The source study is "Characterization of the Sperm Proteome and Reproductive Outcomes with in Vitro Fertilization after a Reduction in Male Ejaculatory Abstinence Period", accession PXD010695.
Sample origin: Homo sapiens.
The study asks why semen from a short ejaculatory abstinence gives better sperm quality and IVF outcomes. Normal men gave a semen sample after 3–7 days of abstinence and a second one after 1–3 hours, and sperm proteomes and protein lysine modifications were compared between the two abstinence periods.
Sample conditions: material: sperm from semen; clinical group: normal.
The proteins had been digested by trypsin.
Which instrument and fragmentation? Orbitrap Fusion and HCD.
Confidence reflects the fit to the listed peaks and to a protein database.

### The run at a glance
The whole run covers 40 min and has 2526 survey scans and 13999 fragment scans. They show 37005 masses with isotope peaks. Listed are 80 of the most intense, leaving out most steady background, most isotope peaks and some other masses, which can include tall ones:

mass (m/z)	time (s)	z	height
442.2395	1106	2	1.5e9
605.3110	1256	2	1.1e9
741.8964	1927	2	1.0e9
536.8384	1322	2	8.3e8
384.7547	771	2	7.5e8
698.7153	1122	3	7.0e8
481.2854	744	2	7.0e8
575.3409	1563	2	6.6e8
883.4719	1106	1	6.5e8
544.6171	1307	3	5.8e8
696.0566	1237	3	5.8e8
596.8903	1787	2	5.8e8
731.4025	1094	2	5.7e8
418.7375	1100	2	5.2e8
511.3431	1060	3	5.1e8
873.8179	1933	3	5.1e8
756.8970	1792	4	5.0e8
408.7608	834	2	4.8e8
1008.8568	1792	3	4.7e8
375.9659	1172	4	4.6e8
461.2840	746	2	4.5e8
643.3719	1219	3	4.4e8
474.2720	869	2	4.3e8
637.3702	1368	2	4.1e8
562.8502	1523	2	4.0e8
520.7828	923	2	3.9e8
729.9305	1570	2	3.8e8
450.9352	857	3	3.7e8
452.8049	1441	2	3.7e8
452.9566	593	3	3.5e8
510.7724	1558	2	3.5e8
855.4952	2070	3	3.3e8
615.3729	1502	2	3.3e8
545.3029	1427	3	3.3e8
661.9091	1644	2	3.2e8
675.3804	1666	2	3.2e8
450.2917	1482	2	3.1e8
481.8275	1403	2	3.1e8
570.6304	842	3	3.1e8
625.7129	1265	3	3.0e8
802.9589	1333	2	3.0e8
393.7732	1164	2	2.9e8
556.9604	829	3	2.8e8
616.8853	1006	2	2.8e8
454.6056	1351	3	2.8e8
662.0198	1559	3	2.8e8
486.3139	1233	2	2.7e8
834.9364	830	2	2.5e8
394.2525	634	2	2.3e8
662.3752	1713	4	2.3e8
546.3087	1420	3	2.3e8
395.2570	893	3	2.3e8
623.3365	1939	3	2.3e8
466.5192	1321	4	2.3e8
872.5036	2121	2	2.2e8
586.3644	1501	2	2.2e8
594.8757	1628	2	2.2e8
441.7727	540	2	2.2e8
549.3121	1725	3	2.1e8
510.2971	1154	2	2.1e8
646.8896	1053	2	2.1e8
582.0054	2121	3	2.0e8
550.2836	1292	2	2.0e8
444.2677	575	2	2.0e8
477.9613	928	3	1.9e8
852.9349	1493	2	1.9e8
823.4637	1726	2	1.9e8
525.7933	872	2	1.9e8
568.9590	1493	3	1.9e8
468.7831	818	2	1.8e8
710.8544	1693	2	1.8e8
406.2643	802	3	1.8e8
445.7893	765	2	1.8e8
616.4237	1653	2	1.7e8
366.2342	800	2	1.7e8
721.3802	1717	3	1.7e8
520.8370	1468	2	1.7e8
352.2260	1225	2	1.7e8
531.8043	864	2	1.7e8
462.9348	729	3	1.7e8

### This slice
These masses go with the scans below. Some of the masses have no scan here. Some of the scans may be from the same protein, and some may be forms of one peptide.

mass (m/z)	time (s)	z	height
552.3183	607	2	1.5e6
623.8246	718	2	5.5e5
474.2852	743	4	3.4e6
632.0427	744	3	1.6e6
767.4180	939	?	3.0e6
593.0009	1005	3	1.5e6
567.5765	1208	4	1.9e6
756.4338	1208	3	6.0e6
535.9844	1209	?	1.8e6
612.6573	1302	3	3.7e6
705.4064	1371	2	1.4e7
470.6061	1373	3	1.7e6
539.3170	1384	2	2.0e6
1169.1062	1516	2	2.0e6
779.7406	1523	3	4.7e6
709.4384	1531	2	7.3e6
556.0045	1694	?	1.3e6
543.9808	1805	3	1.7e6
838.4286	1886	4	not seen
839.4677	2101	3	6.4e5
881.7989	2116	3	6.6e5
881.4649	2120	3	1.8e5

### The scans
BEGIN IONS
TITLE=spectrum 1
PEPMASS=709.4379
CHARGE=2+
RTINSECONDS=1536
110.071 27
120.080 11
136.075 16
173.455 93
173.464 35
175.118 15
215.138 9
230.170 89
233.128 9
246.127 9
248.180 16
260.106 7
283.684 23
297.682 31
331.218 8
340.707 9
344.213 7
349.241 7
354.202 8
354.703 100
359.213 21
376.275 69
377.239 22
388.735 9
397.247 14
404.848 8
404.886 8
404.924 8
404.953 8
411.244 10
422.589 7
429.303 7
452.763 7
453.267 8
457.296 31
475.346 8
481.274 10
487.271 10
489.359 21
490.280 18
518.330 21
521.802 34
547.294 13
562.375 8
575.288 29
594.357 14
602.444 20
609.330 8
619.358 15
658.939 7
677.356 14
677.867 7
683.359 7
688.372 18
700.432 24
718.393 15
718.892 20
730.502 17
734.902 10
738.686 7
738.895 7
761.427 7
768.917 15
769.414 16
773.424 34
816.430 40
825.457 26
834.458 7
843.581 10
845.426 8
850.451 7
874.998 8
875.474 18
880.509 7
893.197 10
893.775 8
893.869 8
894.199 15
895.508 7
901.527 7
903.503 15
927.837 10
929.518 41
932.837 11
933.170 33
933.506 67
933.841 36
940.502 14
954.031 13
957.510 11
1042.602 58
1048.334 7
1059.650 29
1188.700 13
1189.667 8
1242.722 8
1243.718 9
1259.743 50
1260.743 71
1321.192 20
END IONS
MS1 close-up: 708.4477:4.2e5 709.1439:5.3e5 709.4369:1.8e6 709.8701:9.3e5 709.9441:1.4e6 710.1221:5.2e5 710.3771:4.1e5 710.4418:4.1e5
Possible identities: {"(+229.16)-ESEIQLLK(+229.16)": 0.98}
Protein: Testis-specific gene 10 protein (TSGA10, Q9BZW7)
Fragment matches:
230.170,cleaved tag
331.218,a1
359.213,b1
376.275,y1
489.359,y2
547.294,a3
575.288,b3
602.444,y3
688.372,b4
700.432,p-H2O++
730.502,y4
816.430,b5
843.581,y5
929.518,b6
1042.602,b7

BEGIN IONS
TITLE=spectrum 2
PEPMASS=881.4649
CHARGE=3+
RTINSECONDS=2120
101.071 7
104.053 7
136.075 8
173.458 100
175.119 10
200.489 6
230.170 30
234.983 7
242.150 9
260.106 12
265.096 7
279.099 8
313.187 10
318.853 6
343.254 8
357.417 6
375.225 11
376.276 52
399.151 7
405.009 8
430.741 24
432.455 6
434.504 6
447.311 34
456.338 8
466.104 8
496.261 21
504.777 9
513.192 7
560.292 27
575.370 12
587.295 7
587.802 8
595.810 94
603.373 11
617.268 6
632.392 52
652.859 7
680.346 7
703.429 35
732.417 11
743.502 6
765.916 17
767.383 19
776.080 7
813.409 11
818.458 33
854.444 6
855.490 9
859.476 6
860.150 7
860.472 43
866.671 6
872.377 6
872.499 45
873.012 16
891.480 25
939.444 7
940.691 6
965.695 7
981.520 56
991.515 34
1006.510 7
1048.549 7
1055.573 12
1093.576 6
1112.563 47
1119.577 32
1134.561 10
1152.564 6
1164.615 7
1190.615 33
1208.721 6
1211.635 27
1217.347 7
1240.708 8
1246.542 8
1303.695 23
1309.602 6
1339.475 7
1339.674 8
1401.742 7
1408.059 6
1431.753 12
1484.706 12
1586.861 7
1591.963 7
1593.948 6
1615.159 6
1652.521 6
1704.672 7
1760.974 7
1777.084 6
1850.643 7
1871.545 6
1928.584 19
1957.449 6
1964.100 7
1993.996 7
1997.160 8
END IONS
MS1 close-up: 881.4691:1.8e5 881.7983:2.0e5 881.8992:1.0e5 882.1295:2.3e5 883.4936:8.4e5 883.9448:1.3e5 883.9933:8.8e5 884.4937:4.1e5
Possible identities: {"(+229.16)-LLM(+15.99)EQMQALQVMYDAGQAK(+229.16)": 0.99}
Protein: Coiled-coil domain-containing protein 136 (CCDC136, Q96JN2)
Fragment matches:
101.071,immonium Q
104.053,immonium M
136.075,immonium Y
230.170,cleaved tag
313.187,QAL internal
343.254,b1
376.276,y1
447.311,y2
456.338,b2
575.370,y3
603.373,b3
632.392,y4
703.429,y5
732.417,b4
767.383,y18+++
818.458,y6
860.472,b5
981.520,y7
991.515,b6
1055.573,b7-CH4SO
1112.563,y8
1119.577,b7
1190.615,b8
1211.635,y9
1303.695,b9
1339.674,y10
1431.753,b10

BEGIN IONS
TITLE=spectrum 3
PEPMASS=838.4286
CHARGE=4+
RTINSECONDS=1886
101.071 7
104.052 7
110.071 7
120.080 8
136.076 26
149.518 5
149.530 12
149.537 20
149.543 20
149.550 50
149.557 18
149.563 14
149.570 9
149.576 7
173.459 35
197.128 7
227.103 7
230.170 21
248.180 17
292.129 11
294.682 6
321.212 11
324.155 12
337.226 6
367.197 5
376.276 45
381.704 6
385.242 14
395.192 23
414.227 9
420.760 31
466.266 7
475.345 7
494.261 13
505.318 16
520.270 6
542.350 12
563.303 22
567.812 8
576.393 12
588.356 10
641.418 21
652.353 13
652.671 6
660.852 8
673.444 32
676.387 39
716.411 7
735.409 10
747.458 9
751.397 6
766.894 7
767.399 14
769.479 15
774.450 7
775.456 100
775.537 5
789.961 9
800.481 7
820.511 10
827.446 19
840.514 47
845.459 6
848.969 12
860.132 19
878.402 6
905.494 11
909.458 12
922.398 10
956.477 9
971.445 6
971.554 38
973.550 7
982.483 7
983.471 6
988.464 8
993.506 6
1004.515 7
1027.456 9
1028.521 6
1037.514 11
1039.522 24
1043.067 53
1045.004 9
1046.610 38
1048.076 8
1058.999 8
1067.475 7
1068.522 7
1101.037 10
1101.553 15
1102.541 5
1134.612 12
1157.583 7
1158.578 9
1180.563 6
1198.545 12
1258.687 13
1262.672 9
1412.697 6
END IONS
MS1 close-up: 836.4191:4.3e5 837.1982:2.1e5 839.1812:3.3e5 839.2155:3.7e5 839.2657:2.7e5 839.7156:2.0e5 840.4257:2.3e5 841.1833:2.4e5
Possible identities: {"(+229.16)-LQAVQAMYQISQEEHSQLQEQM(+15.99)EK(+229.16)": 0.99}
Protein: Coiled-coil domain-containing protein 136 (CCDC136, Q96JN2)
Fragment matches:
101.071,immonium Q
104.052,immonium M
110.071,immonium H
136.076,immonium Y
230.170,cleaved tag
376.276,y1
381.704,y4-H2O++
505.318,y2
542.350,b3
588.356,y3-CH4SO
641.418,b4
652.353,y3
716.411,y4-CH4SO
769.479,b5
840.514,b6
845.459,y5-CH4SO
909.458,y5
971.554,b7
988.464,y14++
993.506,b15++
1037.514,y6
1045.004,y15++
1101.037,b17++
1134.612,b8
1157.583,b18++
1262.672,b9
Likely interfering peptide: (+229.16)-AFDLVPPEAVPEQK(+229.16)DPDPEFPTVK(+229.16) [z=4] - y2 475.345, b3 563.303, y3 576.393, y4 673.444, b4 676.387, b5 775.456, y5 820.511, y7 1046.610, y9 1258.687

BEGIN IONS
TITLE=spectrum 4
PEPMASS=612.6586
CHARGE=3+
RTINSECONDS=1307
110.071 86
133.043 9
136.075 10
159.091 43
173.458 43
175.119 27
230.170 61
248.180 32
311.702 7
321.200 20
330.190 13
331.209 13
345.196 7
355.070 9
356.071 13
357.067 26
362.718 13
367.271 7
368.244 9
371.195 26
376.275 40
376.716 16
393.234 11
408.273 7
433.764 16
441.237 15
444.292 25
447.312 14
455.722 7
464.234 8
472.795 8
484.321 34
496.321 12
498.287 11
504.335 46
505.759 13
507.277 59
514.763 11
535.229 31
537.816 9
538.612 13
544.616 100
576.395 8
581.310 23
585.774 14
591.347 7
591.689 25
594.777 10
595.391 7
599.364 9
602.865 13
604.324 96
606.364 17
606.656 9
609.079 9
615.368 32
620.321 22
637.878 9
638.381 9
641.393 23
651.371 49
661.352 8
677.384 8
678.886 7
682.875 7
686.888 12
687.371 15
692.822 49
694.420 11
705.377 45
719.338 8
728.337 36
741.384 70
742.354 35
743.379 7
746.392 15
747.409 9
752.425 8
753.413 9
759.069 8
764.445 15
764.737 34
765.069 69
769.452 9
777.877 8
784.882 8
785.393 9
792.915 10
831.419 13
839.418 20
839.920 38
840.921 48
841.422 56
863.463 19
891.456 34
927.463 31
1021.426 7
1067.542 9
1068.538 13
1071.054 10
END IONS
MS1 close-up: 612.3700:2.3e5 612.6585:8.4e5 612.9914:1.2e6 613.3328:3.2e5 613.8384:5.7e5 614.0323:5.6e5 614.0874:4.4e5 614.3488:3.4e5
Possible identities: {"(+229.16)-DLK(+229.16)EELDAC(+57.02)ER": 0.90}
Protein: Coiled-coil domain-containing protein 136 (CCDC136, Q96JN2)
Fragment matches:
133.043,immonium C(cam)
175.119,y1
230.170,cleaved tag
345.196,b1
408.273,b3++
472.795,b4++
535.229,y4
606.656,p-H2O+++
651.371,b7++
686.888,b8++
746.392,y10++
831.419,b10++
1021.426,y8
Likely interfering peptide: (+229.16)-GAVTGHEEC(+57.02)VDALLQHGAK(+229.16) [z=4] - y1 376.275, y2 447.312, y3 504.335, b5 615.368, y4 641.393, b6 752.425, y5 769.452

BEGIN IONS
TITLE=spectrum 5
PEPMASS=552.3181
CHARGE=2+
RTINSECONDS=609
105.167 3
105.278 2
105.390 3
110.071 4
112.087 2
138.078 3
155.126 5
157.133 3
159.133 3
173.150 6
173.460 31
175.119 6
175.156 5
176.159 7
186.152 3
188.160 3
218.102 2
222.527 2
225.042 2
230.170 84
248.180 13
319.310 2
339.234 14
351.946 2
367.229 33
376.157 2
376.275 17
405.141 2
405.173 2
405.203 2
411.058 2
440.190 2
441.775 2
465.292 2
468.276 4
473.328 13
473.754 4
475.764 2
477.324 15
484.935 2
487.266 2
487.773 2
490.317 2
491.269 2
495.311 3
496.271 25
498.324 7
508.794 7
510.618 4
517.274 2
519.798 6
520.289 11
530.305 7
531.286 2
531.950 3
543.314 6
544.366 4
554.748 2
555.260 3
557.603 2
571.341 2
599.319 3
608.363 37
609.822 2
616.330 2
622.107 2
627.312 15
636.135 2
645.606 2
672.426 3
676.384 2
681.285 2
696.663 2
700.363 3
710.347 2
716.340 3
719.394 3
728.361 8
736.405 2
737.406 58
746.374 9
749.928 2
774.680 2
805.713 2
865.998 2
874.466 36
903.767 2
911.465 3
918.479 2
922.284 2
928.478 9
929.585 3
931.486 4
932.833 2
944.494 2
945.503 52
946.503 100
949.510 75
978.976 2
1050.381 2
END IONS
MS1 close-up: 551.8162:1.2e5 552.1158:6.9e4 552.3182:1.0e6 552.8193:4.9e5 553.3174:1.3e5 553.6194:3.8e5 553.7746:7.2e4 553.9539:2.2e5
Possible identities: not identified

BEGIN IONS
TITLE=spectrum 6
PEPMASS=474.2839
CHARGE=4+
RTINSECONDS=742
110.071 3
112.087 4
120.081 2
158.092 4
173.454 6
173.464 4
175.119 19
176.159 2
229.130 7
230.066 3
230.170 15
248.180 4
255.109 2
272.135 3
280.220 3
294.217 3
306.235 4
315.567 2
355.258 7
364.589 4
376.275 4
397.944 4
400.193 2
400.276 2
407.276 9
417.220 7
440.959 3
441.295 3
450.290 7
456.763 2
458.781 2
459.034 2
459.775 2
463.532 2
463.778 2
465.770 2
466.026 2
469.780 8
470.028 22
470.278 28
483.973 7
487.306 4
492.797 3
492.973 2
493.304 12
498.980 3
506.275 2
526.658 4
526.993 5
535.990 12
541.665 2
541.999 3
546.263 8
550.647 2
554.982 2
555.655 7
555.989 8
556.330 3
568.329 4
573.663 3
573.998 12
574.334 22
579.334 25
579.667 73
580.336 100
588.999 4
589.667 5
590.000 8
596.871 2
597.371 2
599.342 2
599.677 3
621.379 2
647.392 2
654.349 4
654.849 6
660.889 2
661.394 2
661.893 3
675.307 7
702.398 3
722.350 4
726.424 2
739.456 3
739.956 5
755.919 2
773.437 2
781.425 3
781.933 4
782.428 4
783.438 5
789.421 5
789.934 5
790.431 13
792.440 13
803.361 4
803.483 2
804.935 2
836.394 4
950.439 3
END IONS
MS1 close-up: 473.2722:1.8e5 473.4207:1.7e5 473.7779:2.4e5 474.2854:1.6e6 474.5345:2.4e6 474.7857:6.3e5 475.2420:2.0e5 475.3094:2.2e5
Possible identities: {"(+229.16)-K(+229.16)K(+229.16)FQEEQNR": 0.99}
Protein: RIB43A-like with coiled-coils protein 2 (RIBC2, Q9H4K1)
Fragment matches:
112.087,immonium R-NH3
120.081,immonium F
158.092,y1-NH3
175.119,y1
230.170,cleaved tag
272.135,y2-NH3
294.217,b1++
315.567,b2+++
364.589,b3+++
400.193,y3-NH3
407.276,b4+++
417.220,y3
450.290,b5+++
469.780,p-H2O++++
470.028,p-NH3++++
470.278,p-NH3++++ iso1
493.304,b6+++
535.990,b7+++
546.263,y4
654.349,y8++
654.849,y8++ iso1
675.307,y5
739.456,b6++
739.956,b6++ iso1
803.361,y6
803.483,b7++
950.439,y7

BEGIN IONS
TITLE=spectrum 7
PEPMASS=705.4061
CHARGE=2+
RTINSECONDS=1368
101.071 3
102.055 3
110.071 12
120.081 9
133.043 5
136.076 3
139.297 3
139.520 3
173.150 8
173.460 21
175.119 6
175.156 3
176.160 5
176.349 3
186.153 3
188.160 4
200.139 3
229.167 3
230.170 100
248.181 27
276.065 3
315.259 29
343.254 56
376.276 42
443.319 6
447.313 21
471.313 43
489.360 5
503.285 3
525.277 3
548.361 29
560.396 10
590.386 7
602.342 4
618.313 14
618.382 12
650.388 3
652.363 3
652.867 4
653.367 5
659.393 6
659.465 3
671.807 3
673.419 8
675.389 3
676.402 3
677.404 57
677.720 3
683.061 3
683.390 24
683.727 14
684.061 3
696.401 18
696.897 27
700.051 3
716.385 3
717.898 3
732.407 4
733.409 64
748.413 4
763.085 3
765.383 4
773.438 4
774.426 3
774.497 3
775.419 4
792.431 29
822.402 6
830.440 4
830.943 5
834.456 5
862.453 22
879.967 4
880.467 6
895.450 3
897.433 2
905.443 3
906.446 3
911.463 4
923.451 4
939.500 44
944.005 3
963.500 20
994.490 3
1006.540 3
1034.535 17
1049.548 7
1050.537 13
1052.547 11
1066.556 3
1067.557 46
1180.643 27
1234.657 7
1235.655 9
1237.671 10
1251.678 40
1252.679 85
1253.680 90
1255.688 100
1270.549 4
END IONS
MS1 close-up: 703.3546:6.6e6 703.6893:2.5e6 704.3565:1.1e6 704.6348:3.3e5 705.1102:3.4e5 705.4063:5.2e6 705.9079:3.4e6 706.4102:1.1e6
Possible identities: {"(+229.16)-LQFDETAK(+229.16)": 0.99}
Protein: RIB43A-like with coiled-coils protein 2 (RIBC2, Q9H4K1)
Fragment matches:
101.071,immonium Q
102.055,immonium E
120.081,immonium F
230.170,cleaved tag
315.259,a1
343.254,b1
376.276,y1
443.319,a2
447.313,y2
471.313,b2
525.277,y7-H2O++
548.361,y3
590.386,a3
618.382,b3
659.393,y4-H2O
677.404,y4
696.401,p-H2O++
696.897,p-NH3++
716.385,b4-NH3
733.409,b4
774.426,y5-H2O
792.431,y5
834.456,a5
862.453,b5
939.500,y6
963.500,b6
1006.540,a7
1034.535,b7
1049.548,y7-H2O
1050.537,y7-NH3
1067.557,y7

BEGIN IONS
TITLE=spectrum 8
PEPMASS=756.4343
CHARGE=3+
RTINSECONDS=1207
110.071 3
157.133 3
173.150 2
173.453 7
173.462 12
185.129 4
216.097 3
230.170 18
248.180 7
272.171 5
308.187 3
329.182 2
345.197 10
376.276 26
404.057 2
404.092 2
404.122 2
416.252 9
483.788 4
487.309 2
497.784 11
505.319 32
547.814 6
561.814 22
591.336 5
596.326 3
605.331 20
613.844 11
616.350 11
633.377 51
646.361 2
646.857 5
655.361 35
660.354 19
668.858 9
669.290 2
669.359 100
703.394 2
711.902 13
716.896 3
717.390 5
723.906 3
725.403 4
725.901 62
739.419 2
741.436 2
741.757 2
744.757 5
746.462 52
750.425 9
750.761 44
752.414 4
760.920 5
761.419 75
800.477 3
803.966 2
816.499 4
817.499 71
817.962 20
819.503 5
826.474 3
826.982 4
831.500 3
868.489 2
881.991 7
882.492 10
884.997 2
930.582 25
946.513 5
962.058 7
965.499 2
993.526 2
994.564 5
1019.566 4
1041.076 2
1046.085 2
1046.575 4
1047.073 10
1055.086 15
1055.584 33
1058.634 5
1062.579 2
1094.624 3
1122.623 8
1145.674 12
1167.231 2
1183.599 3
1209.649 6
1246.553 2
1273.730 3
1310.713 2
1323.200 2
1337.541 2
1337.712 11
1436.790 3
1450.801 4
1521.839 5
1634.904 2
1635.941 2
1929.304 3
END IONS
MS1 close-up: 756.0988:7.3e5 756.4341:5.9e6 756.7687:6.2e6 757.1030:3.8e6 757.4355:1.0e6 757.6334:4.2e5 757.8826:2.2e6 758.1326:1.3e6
Possible identities: {"(+229.16)-DK(+229.16)EYQSQIALQEK(+229.16)": 0.99}
Protein: Testis-specific gene 10 protein (TSGA10, Q9BZW7)
Fragment matches:
157.133,IA-CO internal
185.129,IA internal
216.097,QS internal
230.170,cleaved tag
308.187,y3-H2O++
329.182,SQI internal
345.197,b1
376.276,y1
416.252,b3++
487.309,y2-H2O
497.784,b4++
505.319,y2
561.814,b5++
596.326,b6-H2O++
605.331,b6++
616.350,y3-NH3
633.377,y3
660.354,b7-H2O++
669.359,b7++
716.896,b8-H2O++
717.390,b8-NH3++
725.901,b8++
746.462,y4
750.425,p-H2O+++
750.761,p-NH3+++
752.414,b9-H2O++
761.419,b9++
800.477,y5-NH3
817.499,y5
817.962,b10++
831.500,b3
881.991,b11++
882.492,b11++ iso1
930.582,y6
946.513,b12++
962.058,y12++
994.564,b4
1058.634,y7
1094.624,a5
1122.623,b5
1145.674,y8
1209.649,b6
1273.730,y9
1337.712,b7
1436.790,y10
1450.801,b8
1521.839,b9
1634.904,b10

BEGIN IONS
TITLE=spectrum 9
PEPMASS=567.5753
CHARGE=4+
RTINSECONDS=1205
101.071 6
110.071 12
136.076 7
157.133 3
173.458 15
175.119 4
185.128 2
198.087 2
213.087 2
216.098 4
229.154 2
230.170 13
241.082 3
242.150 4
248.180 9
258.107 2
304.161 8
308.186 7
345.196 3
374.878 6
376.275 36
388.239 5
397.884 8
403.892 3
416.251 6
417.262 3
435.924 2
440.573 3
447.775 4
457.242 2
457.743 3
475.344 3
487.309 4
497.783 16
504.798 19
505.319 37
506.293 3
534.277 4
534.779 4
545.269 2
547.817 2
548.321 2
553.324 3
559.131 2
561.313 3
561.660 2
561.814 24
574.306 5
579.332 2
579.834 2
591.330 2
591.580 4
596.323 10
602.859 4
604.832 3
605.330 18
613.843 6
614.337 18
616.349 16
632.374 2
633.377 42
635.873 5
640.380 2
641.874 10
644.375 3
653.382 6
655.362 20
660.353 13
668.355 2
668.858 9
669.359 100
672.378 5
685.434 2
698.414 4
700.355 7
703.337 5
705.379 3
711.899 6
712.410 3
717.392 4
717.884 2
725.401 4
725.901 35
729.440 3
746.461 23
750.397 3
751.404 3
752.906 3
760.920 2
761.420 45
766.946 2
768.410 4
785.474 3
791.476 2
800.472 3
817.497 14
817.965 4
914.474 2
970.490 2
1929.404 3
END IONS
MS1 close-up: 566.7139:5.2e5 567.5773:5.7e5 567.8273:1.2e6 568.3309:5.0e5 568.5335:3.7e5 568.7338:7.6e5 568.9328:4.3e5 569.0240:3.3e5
Same neutral mass as scan 8, in a different charge state and at about the same time. Shared peaks include scan 8's b8++, b9++, b10++, y1, y2, y3, y4 and y5.
Possible identities: {"(+229.16)-DK(+229.16)EYQSQIALQEK(+229.16)": 0.99}
Protein: Testis-specific gene 10 protein (TSGA10, Q9BZW7)
Fragment matches:
101.071,immonium Q
136.076,immonium Y
157.133,IA-CO internal
185.128,IA internal
198.087,QS-H2O internal
216.098,QS internal
230.170,cleaved tag
242.150,QI internal
258.107,QE internal
308.186,y3-H2O++
345.196,b1
376.275,y1
416.251,b3++
457.242,QSQI internal
487.309,y2-H2O
497.783,b4++
505.319,y2
561.814,b5++
596.323,b6-H2O++
605.330,b6++
616.349,y3-NH3
633.377,y3
660.353,b7-H2O++
669.359,b7++
685.434,b2-NH3
717.392,b8-NH3++
725.901,b8++
729.440,y4-NH3
746.461,y4
752.906,b9-NH3++
761.420,b9++
800.472,y5-NH3
817.497,y5
817.965,b10++

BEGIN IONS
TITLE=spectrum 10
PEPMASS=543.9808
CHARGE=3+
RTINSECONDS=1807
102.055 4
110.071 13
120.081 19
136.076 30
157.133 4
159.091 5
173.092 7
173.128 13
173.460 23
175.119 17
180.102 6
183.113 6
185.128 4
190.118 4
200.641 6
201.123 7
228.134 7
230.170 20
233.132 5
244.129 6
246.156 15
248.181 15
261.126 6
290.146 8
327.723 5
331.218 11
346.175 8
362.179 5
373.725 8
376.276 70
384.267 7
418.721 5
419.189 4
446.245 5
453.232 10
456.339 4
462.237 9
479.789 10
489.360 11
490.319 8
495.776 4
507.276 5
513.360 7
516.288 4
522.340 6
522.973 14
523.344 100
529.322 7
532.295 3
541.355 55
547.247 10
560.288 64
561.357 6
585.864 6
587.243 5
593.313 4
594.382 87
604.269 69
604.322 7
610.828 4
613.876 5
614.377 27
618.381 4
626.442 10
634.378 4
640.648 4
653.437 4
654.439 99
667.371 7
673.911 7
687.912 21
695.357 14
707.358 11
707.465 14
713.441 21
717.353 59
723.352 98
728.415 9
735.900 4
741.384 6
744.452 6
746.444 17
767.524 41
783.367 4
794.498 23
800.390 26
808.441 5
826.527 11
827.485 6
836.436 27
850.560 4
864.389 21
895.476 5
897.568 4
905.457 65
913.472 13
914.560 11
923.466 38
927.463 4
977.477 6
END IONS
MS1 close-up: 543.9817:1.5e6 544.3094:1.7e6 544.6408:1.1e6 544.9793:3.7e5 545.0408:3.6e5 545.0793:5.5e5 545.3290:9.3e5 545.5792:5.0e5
Possible identities: {"(+229.16)-GSGEYLSLAFK(+229.16)": 0.99}
Protein: Schlafen-like protein 1 (SLFNL1, Q499Z3)
Fragment matches:
102.055,immonium E
120.081,immonium F
136.076,immonium Y
230.170,cleaved tag
376.276,y1
523.344,y2
532.295,a4
560.288,b4
594.382,y3
695.357,a5
707.465,y4
723.352,b5
794.498,y5
808.441,a6
836.436,b6
895.476,a7
905.457,b7-H2O
923.466,b7
Likely interfering peptide: (+229.16)-TPLLLM(+15.99)LGQEDR [z=3] - y1 175.119, y2 290.146, y3 419.189, b3 541.355, y4 547.247, y5 604.269, b4 654.439, y6 717.353, b5 767.524, y7 864.389, b6 914.560, y8 977.477

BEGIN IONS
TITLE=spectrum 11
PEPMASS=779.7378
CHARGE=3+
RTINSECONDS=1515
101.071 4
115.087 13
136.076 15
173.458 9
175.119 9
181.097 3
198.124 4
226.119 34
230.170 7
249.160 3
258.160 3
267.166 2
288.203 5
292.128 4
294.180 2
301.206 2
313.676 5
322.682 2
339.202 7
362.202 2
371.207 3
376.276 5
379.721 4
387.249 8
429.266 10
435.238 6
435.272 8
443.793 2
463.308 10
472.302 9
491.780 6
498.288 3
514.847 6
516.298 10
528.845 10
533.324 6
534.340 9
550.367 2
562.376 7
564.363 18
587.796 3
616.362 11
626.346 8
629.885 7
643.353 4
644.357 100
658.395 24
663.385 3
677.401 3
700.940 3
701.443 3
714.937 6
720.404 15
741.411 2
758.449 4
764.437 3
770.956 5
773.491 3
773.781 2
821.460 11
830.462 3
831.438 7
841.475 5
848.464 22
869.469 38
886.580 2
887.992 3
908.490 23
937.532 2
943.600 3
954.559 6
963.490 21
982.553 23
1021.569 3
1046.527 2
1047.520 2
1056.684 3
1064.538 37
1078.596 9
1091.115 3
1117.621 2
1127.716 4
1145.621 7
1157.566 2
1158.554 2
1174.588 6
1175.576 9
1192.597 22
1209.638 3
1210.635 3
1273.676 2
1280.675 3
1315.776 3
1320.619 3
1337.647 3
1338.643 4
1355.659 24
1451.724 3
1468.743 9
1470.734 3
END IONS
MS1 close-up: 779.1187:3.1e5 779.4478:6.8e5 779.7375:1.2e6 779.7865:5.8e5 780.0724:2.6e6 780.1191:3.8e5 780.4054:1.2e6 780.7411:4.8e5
Possible identities: {"(+229.16)-AQSQPQLYQTDQGEVFLR": 0.99}
Protein: Schlafen-like protein 1 (SLFNL1, Q499Z3)
Fragment matches:
101.071,immonium Q
136.076,immonium Y
175.119,y1
198.124,QP-CO internal
226.119,QP internal
230.170,cleaved tag
288.203,y2
292.128,YQ internal
301.206,b1
339.202,PQL internal
429.266,b2
435.272,y3
498.288,b3-H2O
516.298,b3
534.340,y4
587.796,y10-H2O++
616.362,a4
626.346,b4-H2O
644.357,b4
663.385,y5
720.404,y6
741.411,b5
831.438,y7-NH3
841.475,a6
848.464,y7
869.469,b6
954.559,a7
963.490,y8
982.553,b7
1046.527,y9-H2O
1047.520,y9-NH3
1064.538,y9
1117.621,a8
1145.621,b8
1174.588,y10-H2O
1175.576,y10-NH3
1192.597,y10
1273.676,b9
1337.647,y11-H2O
1338.643,y11-NH3
1355.659,y11
1451.724,y12-NH3
1468.743,y12

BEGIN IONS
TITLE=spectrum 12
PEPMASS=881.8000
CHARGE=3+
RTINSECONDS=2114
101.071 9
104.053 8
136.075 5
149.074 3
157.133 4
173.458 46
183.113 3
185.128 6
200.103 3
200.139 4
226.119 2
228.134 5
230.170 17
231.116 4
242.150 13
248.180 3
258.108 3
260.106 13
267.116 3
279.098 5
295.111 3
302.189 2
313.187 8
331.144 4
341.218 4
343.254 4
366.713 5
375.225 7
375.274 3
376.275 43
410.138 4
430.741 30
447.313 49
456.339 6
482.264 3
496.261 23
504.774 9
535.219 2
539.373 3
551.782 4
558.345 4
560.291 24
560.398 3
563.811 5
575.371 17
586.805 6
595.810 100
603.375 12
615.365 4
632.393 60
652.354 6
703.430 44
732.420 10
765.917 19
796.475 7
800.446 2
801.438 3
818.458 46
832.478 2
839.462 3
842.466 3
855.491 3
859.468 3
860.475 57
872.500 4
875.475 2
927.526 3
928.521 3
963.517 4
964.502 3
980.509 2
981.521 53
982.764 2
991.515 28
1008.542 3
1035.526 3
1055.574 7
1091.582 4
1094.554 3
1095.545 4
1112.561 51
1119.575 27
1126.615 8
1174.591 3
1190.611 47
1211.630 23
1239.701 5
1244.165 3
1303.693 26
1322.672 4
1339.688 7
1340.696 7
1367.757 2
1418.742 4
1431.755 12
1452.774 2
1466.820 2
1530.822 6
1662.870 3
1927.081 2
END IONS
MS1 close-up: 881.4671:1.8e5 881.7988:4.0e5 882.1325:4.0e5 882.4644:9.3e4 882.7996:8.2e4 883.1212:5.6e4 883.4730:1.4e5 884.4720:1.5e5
Possible identities: {"(+229.16)-LLM(+15.99)EQMQALQVMYDAGQAK(+229.16) at M+1": 0.99}
Protein: Coiled-coil domain-containing protein 136 (CCDC136, Q96JN2)
Fragment matches:
101.071,immonium Q
104.053,immonium M
136.075,immonium Y
157.133,AL-CO internal
185.128,AL internal
200.103,QA internal
200.139,QV-CO internal
228.134,QV internal
230.170,cleaved tag
231.116,VM internal
242.150,LQ internal
258.108,EQ internal
260.106,QM internal
267.116,MY-CO internal
279.098,YD internal
295.111,MY internal
313.187,QAL internal
331.144,MQA internal
341.218,LQV internal
343.254,b1
376.275,y1
410.138,MYD internal
447.313,y2
456.339,b2
539.373,b3-CH4SO
558.345,y3-NH3
575.371,y3
603.375,b3
615.365,y4-NH3
632.393,y4
703.430,y5
732.420,b4
796.475,b5-CH4SO
800.446,y6-H2O
801.438,y6-NH3
818.458,y6
832.478,a5
842.466,b5-H2O
860.475,b5
963.517,y7-H2O
964.502,y7-NH3
981.521,y7
991.515,b6
1055.574,b7-CH4SO
1091.582,a7
1094.554,y8-H2O
1112.561,y8
1119.575,b7
1126.615,b8-CH4SO
1190.611,b8
1211.630,y9
1239.701,b9-CH4SO
1303.693,b9
1322.672,y10-NH3
1339.688,y10
1340.696,y10 iso1
1367.757,b10-CH4SO
1431.755,b10
1452.774,y11
1466.820,b11-CH4SO
1530.822,b11

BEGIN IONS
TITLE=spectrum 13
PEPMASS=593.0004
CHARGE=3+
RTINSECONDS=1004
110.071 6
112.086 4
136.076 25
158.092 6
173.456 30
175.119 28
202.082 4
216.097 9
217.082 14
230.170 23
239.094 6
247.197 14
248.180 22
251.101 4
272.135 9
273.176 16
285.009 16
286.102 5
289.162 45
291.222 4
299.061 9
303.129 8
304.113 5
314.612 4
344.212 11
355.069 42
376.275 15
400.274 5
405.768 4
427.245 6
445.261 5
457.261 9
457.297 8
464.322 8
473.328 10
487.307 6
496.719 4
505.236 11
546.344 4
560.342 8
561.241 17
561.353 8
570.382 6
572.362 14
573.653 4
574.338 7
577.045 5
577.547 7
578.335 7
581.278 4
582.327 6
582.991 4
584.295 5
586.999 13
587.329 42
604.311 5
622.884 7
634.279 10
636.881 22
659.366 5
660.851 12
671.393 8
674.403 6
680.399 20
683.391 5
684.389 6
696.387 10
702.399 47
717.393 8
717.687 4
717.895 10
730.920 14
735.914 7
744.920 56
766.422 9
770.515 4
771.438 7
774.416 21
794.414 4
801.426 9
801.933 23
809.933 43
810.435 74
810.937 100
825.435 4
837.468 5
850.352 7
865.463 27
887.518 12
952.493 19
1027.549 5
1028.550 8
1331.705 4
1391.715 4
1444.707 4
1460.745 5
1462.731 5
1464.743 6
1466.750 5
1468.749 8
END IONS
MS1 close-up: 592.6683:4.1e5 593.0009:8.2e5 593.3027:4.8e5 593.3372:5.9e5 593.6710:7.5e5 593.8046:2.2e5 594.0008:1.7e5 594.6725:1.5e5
Possible identities: {"(+229.16)-NILK(+229.16)SEESENR": 0.99}
Protein: Testis-specific gene 10 protein (TSGA10, Q9BZW7)
Fragment matches:
112.086,immonium R-NH3
158.092,y1-NH3
175.119,y1
230.170,cleaved tag
272.135,y2-NH3
289.162,y2
344.212,b1
457.297,b2
464.322,b4++
505.236,y4
570.382,b3
572.362,b6++
574.338,K(+229.16)SE internal
586.999,p-H2O+++
587.329,p-NH3+++
604.311,y8++
634.279,y5
636.881,b7++
660.851,y9++
671.393,b8-H2O++
680.399,b8++
717.393,y10++
717.895,y10++ iso1
735.914,b9-H2O++
744.920,b9++
801.933,b10++
850.352,y7

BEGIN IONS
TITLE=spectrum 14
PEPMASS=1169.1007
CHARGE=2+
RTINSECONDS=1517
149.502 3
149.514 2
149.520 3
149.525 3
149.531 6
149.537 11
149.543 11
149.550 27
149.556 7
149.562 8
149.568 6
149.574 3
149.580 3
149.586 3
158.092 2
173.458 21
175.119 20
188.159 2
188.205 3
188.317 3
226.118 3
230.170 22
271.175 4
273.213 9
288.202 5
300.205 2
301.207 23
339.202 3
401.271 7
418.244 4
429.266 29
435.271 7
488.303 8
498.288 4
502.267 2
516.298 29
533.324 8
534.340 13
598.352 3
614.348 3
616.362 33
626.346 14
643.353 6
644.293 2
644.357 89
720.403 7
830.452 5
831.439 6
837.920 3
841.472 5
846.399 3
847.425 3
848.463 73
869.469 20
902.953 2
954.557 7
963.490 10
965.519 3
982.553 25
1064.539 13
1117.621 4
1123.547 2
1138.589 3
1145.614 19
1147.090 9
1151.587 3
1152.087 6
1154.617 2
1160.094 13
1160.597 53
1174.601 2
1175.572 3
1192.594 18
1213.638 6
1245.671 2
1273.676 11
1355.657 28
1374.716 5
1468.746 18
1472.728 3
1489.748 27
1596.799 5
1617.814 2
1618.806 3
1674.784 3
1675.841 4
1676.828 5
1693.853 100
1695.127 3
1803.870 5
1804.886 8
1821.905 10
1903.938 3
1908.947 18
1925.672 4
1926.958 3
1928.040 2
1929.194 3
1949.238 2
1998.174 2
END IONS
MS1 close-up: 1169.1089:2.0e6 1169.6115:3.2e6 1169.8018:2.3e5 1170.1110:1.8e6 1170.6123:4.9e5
Same neutral mass as scan 11, in a different charge state and at about the same time. Recurring here: scan 11's y4, y6, y7, y8, y9, y10, y11 and y12.
Possible identities: {"(+229.16)-AQSQPQLYQTDQGEVFLR": 0.99}
Protein: Schlafen-like protein 1 (SLFNL1, Q499Z3)
Fragment matches:
158.092,y1-NH3
175.119,y1
226.118,QP internal
230.170,cleaved tag
271.175,y2-NH3
273.213,a1
288.202,y2
301.207,b1
339.202,PQL internal
401.271,a2
418.244,y3-NH3
429.266,b2
435.271,y3
488.303,a3
498.288,b3-H2O
502.267,PQLY internal
516.298,b3
534.340,y4
616.362,a4
626.346,b4-H2O
644.357,b4
720.403,y6
830.452,y7-H2O
831.439,y7-NH3
841.472,a6
847.425,y14++
848.463,y7
869.469,b6
902.953,y15-NH3++
954.557,a7
963.490,y8
965.519,b7-NH3
982.553,b7
1064.539,y9
1117.621,a8
1145.614,b8
1160.094,p-H2O++
1160.597,p-NH3++
1175.572,y10-NH3
1192.594,y10
1245.671,a9
1273.676,b9
1355.657,y11
1374.716,b10
1468.746,y12
1472.728,b11-NH3
1489.748,b11
1596.799,y13
1617.814,b12
1618.806,b12 iso1
1675.841,y14-H2O
1676.828,y14-NH3
1693.853,y14
1803.870,b14
1804.886,y15-NH3
1821.905,y15
1908.947,y16

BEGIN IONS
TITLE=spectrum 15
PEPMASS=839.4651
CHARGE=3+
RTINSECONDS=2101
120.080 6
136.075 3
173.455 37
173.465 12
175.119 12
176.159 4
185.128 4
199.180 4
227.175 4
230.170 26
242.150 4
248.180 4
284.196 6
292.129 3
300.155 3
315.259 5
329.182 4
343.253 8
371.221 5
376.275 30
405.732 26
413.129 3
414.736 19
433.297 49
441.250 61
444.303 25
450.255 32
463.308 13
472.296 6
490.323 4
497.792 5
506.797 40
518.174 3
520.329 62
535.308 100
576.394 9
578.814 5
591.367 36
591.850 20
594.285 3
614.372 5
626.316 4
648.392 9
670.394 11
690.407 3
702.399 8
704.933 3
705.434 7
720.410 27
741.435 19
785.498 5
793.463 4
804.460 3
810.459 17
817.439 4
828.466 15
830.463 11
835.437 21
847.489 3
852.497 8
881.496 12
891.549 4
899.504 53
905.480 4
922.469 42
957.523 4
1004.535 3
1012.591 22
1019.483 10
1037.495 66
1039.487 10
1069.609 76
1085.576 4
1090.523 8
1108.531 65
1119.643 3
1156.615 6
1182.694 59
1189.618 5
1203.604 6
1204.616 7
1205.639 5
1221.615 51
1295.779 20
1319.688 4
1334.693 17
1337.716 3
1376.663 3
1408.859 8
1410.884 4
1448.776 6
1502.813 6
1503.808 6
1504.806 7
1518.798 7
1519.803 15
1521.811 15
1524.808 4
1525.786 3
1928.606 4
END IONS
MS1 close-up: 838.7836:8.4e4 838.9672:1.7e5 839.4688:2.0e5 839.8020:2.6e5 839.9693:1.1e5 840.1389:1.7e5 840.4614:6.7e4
Possible identities: {"(+229.16)-TIPEASALGLILADSDEASGK(+229.16)": 0.98}
Protein: PAN2-PAN3 deadenylation complex catalytic subunit PAN2 (PAN2, Q504Q3)
Fragment matches:
185.128,AL internal
199.180,LI-CO internal
227.175,LI internal
230.170,cleaved tag
242.150,ALG internal
284.196,LGL internal
300.155,LAD internal
329.182,SALG internal
376.275,y1
433.297,y2
444.303,b2
520.329,y3
591.367,y4
670.394,b4
702.399,y5-H2O
720.410,y5
741.435,b5
810.459,b6-H2O
828.466,b6
835.437,y6
881.496,b7-H2O
899.504,b7
922.469,y7
1012.591,b8
1019.483,y8-H2O
1037.495,y8
1069.609,b9
1090.523,y9-H2O
1108.531,y9
1182.694,b10
1203.604,y10-H2O
1204.616,y10-H2O iso1
1221.615,y10
1295.779,b11
1334.693,y11
1408.859,b12
1504.806,y13

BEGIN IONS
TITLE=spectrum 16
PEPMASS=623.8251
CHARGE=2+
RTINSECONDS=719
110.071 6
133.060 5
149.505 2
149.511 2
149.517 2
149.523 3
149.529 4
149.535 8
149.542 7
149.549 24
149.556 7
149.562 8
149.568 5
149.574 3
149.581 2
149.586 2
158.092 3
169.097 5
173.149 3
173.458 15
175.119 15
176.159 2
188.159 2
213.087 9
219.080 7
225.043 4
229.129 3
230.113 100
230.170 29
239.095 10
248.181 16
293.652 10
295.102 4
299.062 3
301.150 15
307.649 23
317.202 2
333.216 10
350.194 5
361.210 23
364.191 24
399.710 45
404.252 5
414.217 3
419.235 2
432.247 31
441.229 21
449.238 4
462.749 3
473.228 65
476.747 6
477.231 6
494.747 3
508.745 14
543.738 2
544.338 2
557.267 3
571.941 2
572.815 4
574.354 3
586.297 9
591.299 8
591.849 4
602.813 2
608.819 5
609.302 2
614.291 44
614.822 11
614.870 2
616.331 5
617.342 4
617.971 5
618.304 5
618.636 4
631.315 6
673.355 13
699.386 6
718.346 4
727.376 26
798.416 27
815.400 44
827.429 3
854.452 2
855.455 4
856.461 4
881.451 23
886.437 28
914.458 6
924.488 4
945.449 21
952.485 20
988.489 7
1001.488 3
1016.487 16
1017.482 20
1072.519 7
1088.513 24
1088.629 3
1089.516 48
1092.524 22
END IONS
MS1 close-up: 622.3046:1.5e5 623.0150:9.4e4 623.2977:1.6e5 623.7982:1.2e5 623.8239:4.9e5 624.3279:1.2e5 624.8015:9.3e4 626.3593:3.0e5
Possible identities: {"(+229.16)-MAPSGPGSSAR": 0.99}
Protein: Palmitoyltransferase ZDHHC2 (ZDHHC2, Q9UIJ5)
Fragment matches:
158.092,y1-NH3
175.119,y1
229.129,y2-NH3
230.170,cleaved tag
307.649,y7-NH3++
333.216,a1
361.210,b1
404.252,a2
432.247,b2
557.267,y6-NH3
614.291,y7-NH3
614.822,p-H2O++
616.331,b4
631.315,y7
673.355,b5
718.346,y8
815.400,y9
827.429,b7
886.437,y10
914.458,b8
1001.488,b9
1072.519,b10

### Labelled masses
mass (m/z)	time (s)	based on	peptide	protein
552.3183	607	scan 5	not assigned	-
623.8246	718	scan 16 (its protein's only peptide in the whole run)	(+229.16)-MAPSGPGSSAR	ZDHHC2 (rests on one peptide)
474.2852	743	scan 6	(+229.16)-K(+229.16)K(+229.16)FQEEQNR	RIBC2
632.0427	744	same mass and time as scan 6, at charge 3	(+229.16)-K(+229.16)K(+229.16)FQEEQNR	RIBC2
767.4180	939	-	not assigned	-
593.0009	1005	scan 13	(+229.16)-NILK(+229.16)SEESENR	TSGA10
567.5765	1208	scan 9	(+229.16)-DK(+229.16)EYQSQIALQEK(+229.16)	TSGA10
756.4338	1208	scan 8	(+229.16)-DK(+229.16)EYQSQIALQEK(+229.16)	TSGA10
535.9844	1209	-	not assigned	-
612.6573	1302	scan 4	(+229.16)-DLK(+229.16)EELDAC(+57.02)ER	CCDC136
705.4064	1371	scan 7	(+229.16)-LQFDETAK(+229.16)	RIBC2
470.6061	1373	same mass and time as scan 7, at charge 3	(+229.16)-LQFDETAK(+229.16)	RIBC2
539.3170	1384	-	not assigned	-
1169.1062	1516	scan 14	(+229.16)-AQSQPQLYQTDQGEVFLR	SLFNL1
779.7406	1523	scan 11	(+229.16)-AQSQPQLYQTDQGEVFLR	SLFNL1
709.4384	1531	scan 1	(+229.16)-ESEIQLLK(+229.16)	TSGA10
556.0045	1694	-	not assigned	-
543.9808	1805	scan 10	(+229.16)-GSGEYLSLAFK(+229.16)	SLFNL1
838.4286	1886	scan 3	(+229.16)-LQAVQAMYQISQEEHSQLQEQM(+15.99)EK(+229.16)	CCDC136
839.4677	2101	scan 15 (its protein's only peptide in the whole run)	(+229.16)-TIPEASALGLILADSDEASGK(+229.16)	PAN2 (rests on one peptide)
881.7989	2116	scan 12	(+229.16)-LLM(+15.99)EQMQALQVMYDAGQAK(+229.16) at M+1	CCDC136
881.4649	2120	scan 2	(+229.16)-LLM(+15.99)EQMQALQVMYDAGQAK(+229.16)	CCDC136

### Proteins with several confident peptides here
- Scans 1, 8, 9 and 13: 3 peptides of Testis-specific gene 10 protein (TSGA10, Q9BZW7). These scans cover residues 401-411 and 576-596 of its 698 residues.
- Scans 2, 3, 4 and 12: 3 peptides of Coiled-coil domain-containing protein 136 (CCDC136, Q96JN2). These scans cover residues 680-698, 860-883 and 890-900 of its 1154 residues.
- Scans 6 and 7: 2 peptides of RIB43A-like with coiled-coils protein 2 (RIBC2, Q9H4K1). These scans cover residues 157-165 and 194-201 of its 382 residues.
- Scans 10, 11 and 14: 2 peptides of Schlafen-like protein 1 (SLFNL1, Q499Z3). These scans cover residues 230-240 and 330-347 of its 407 residues.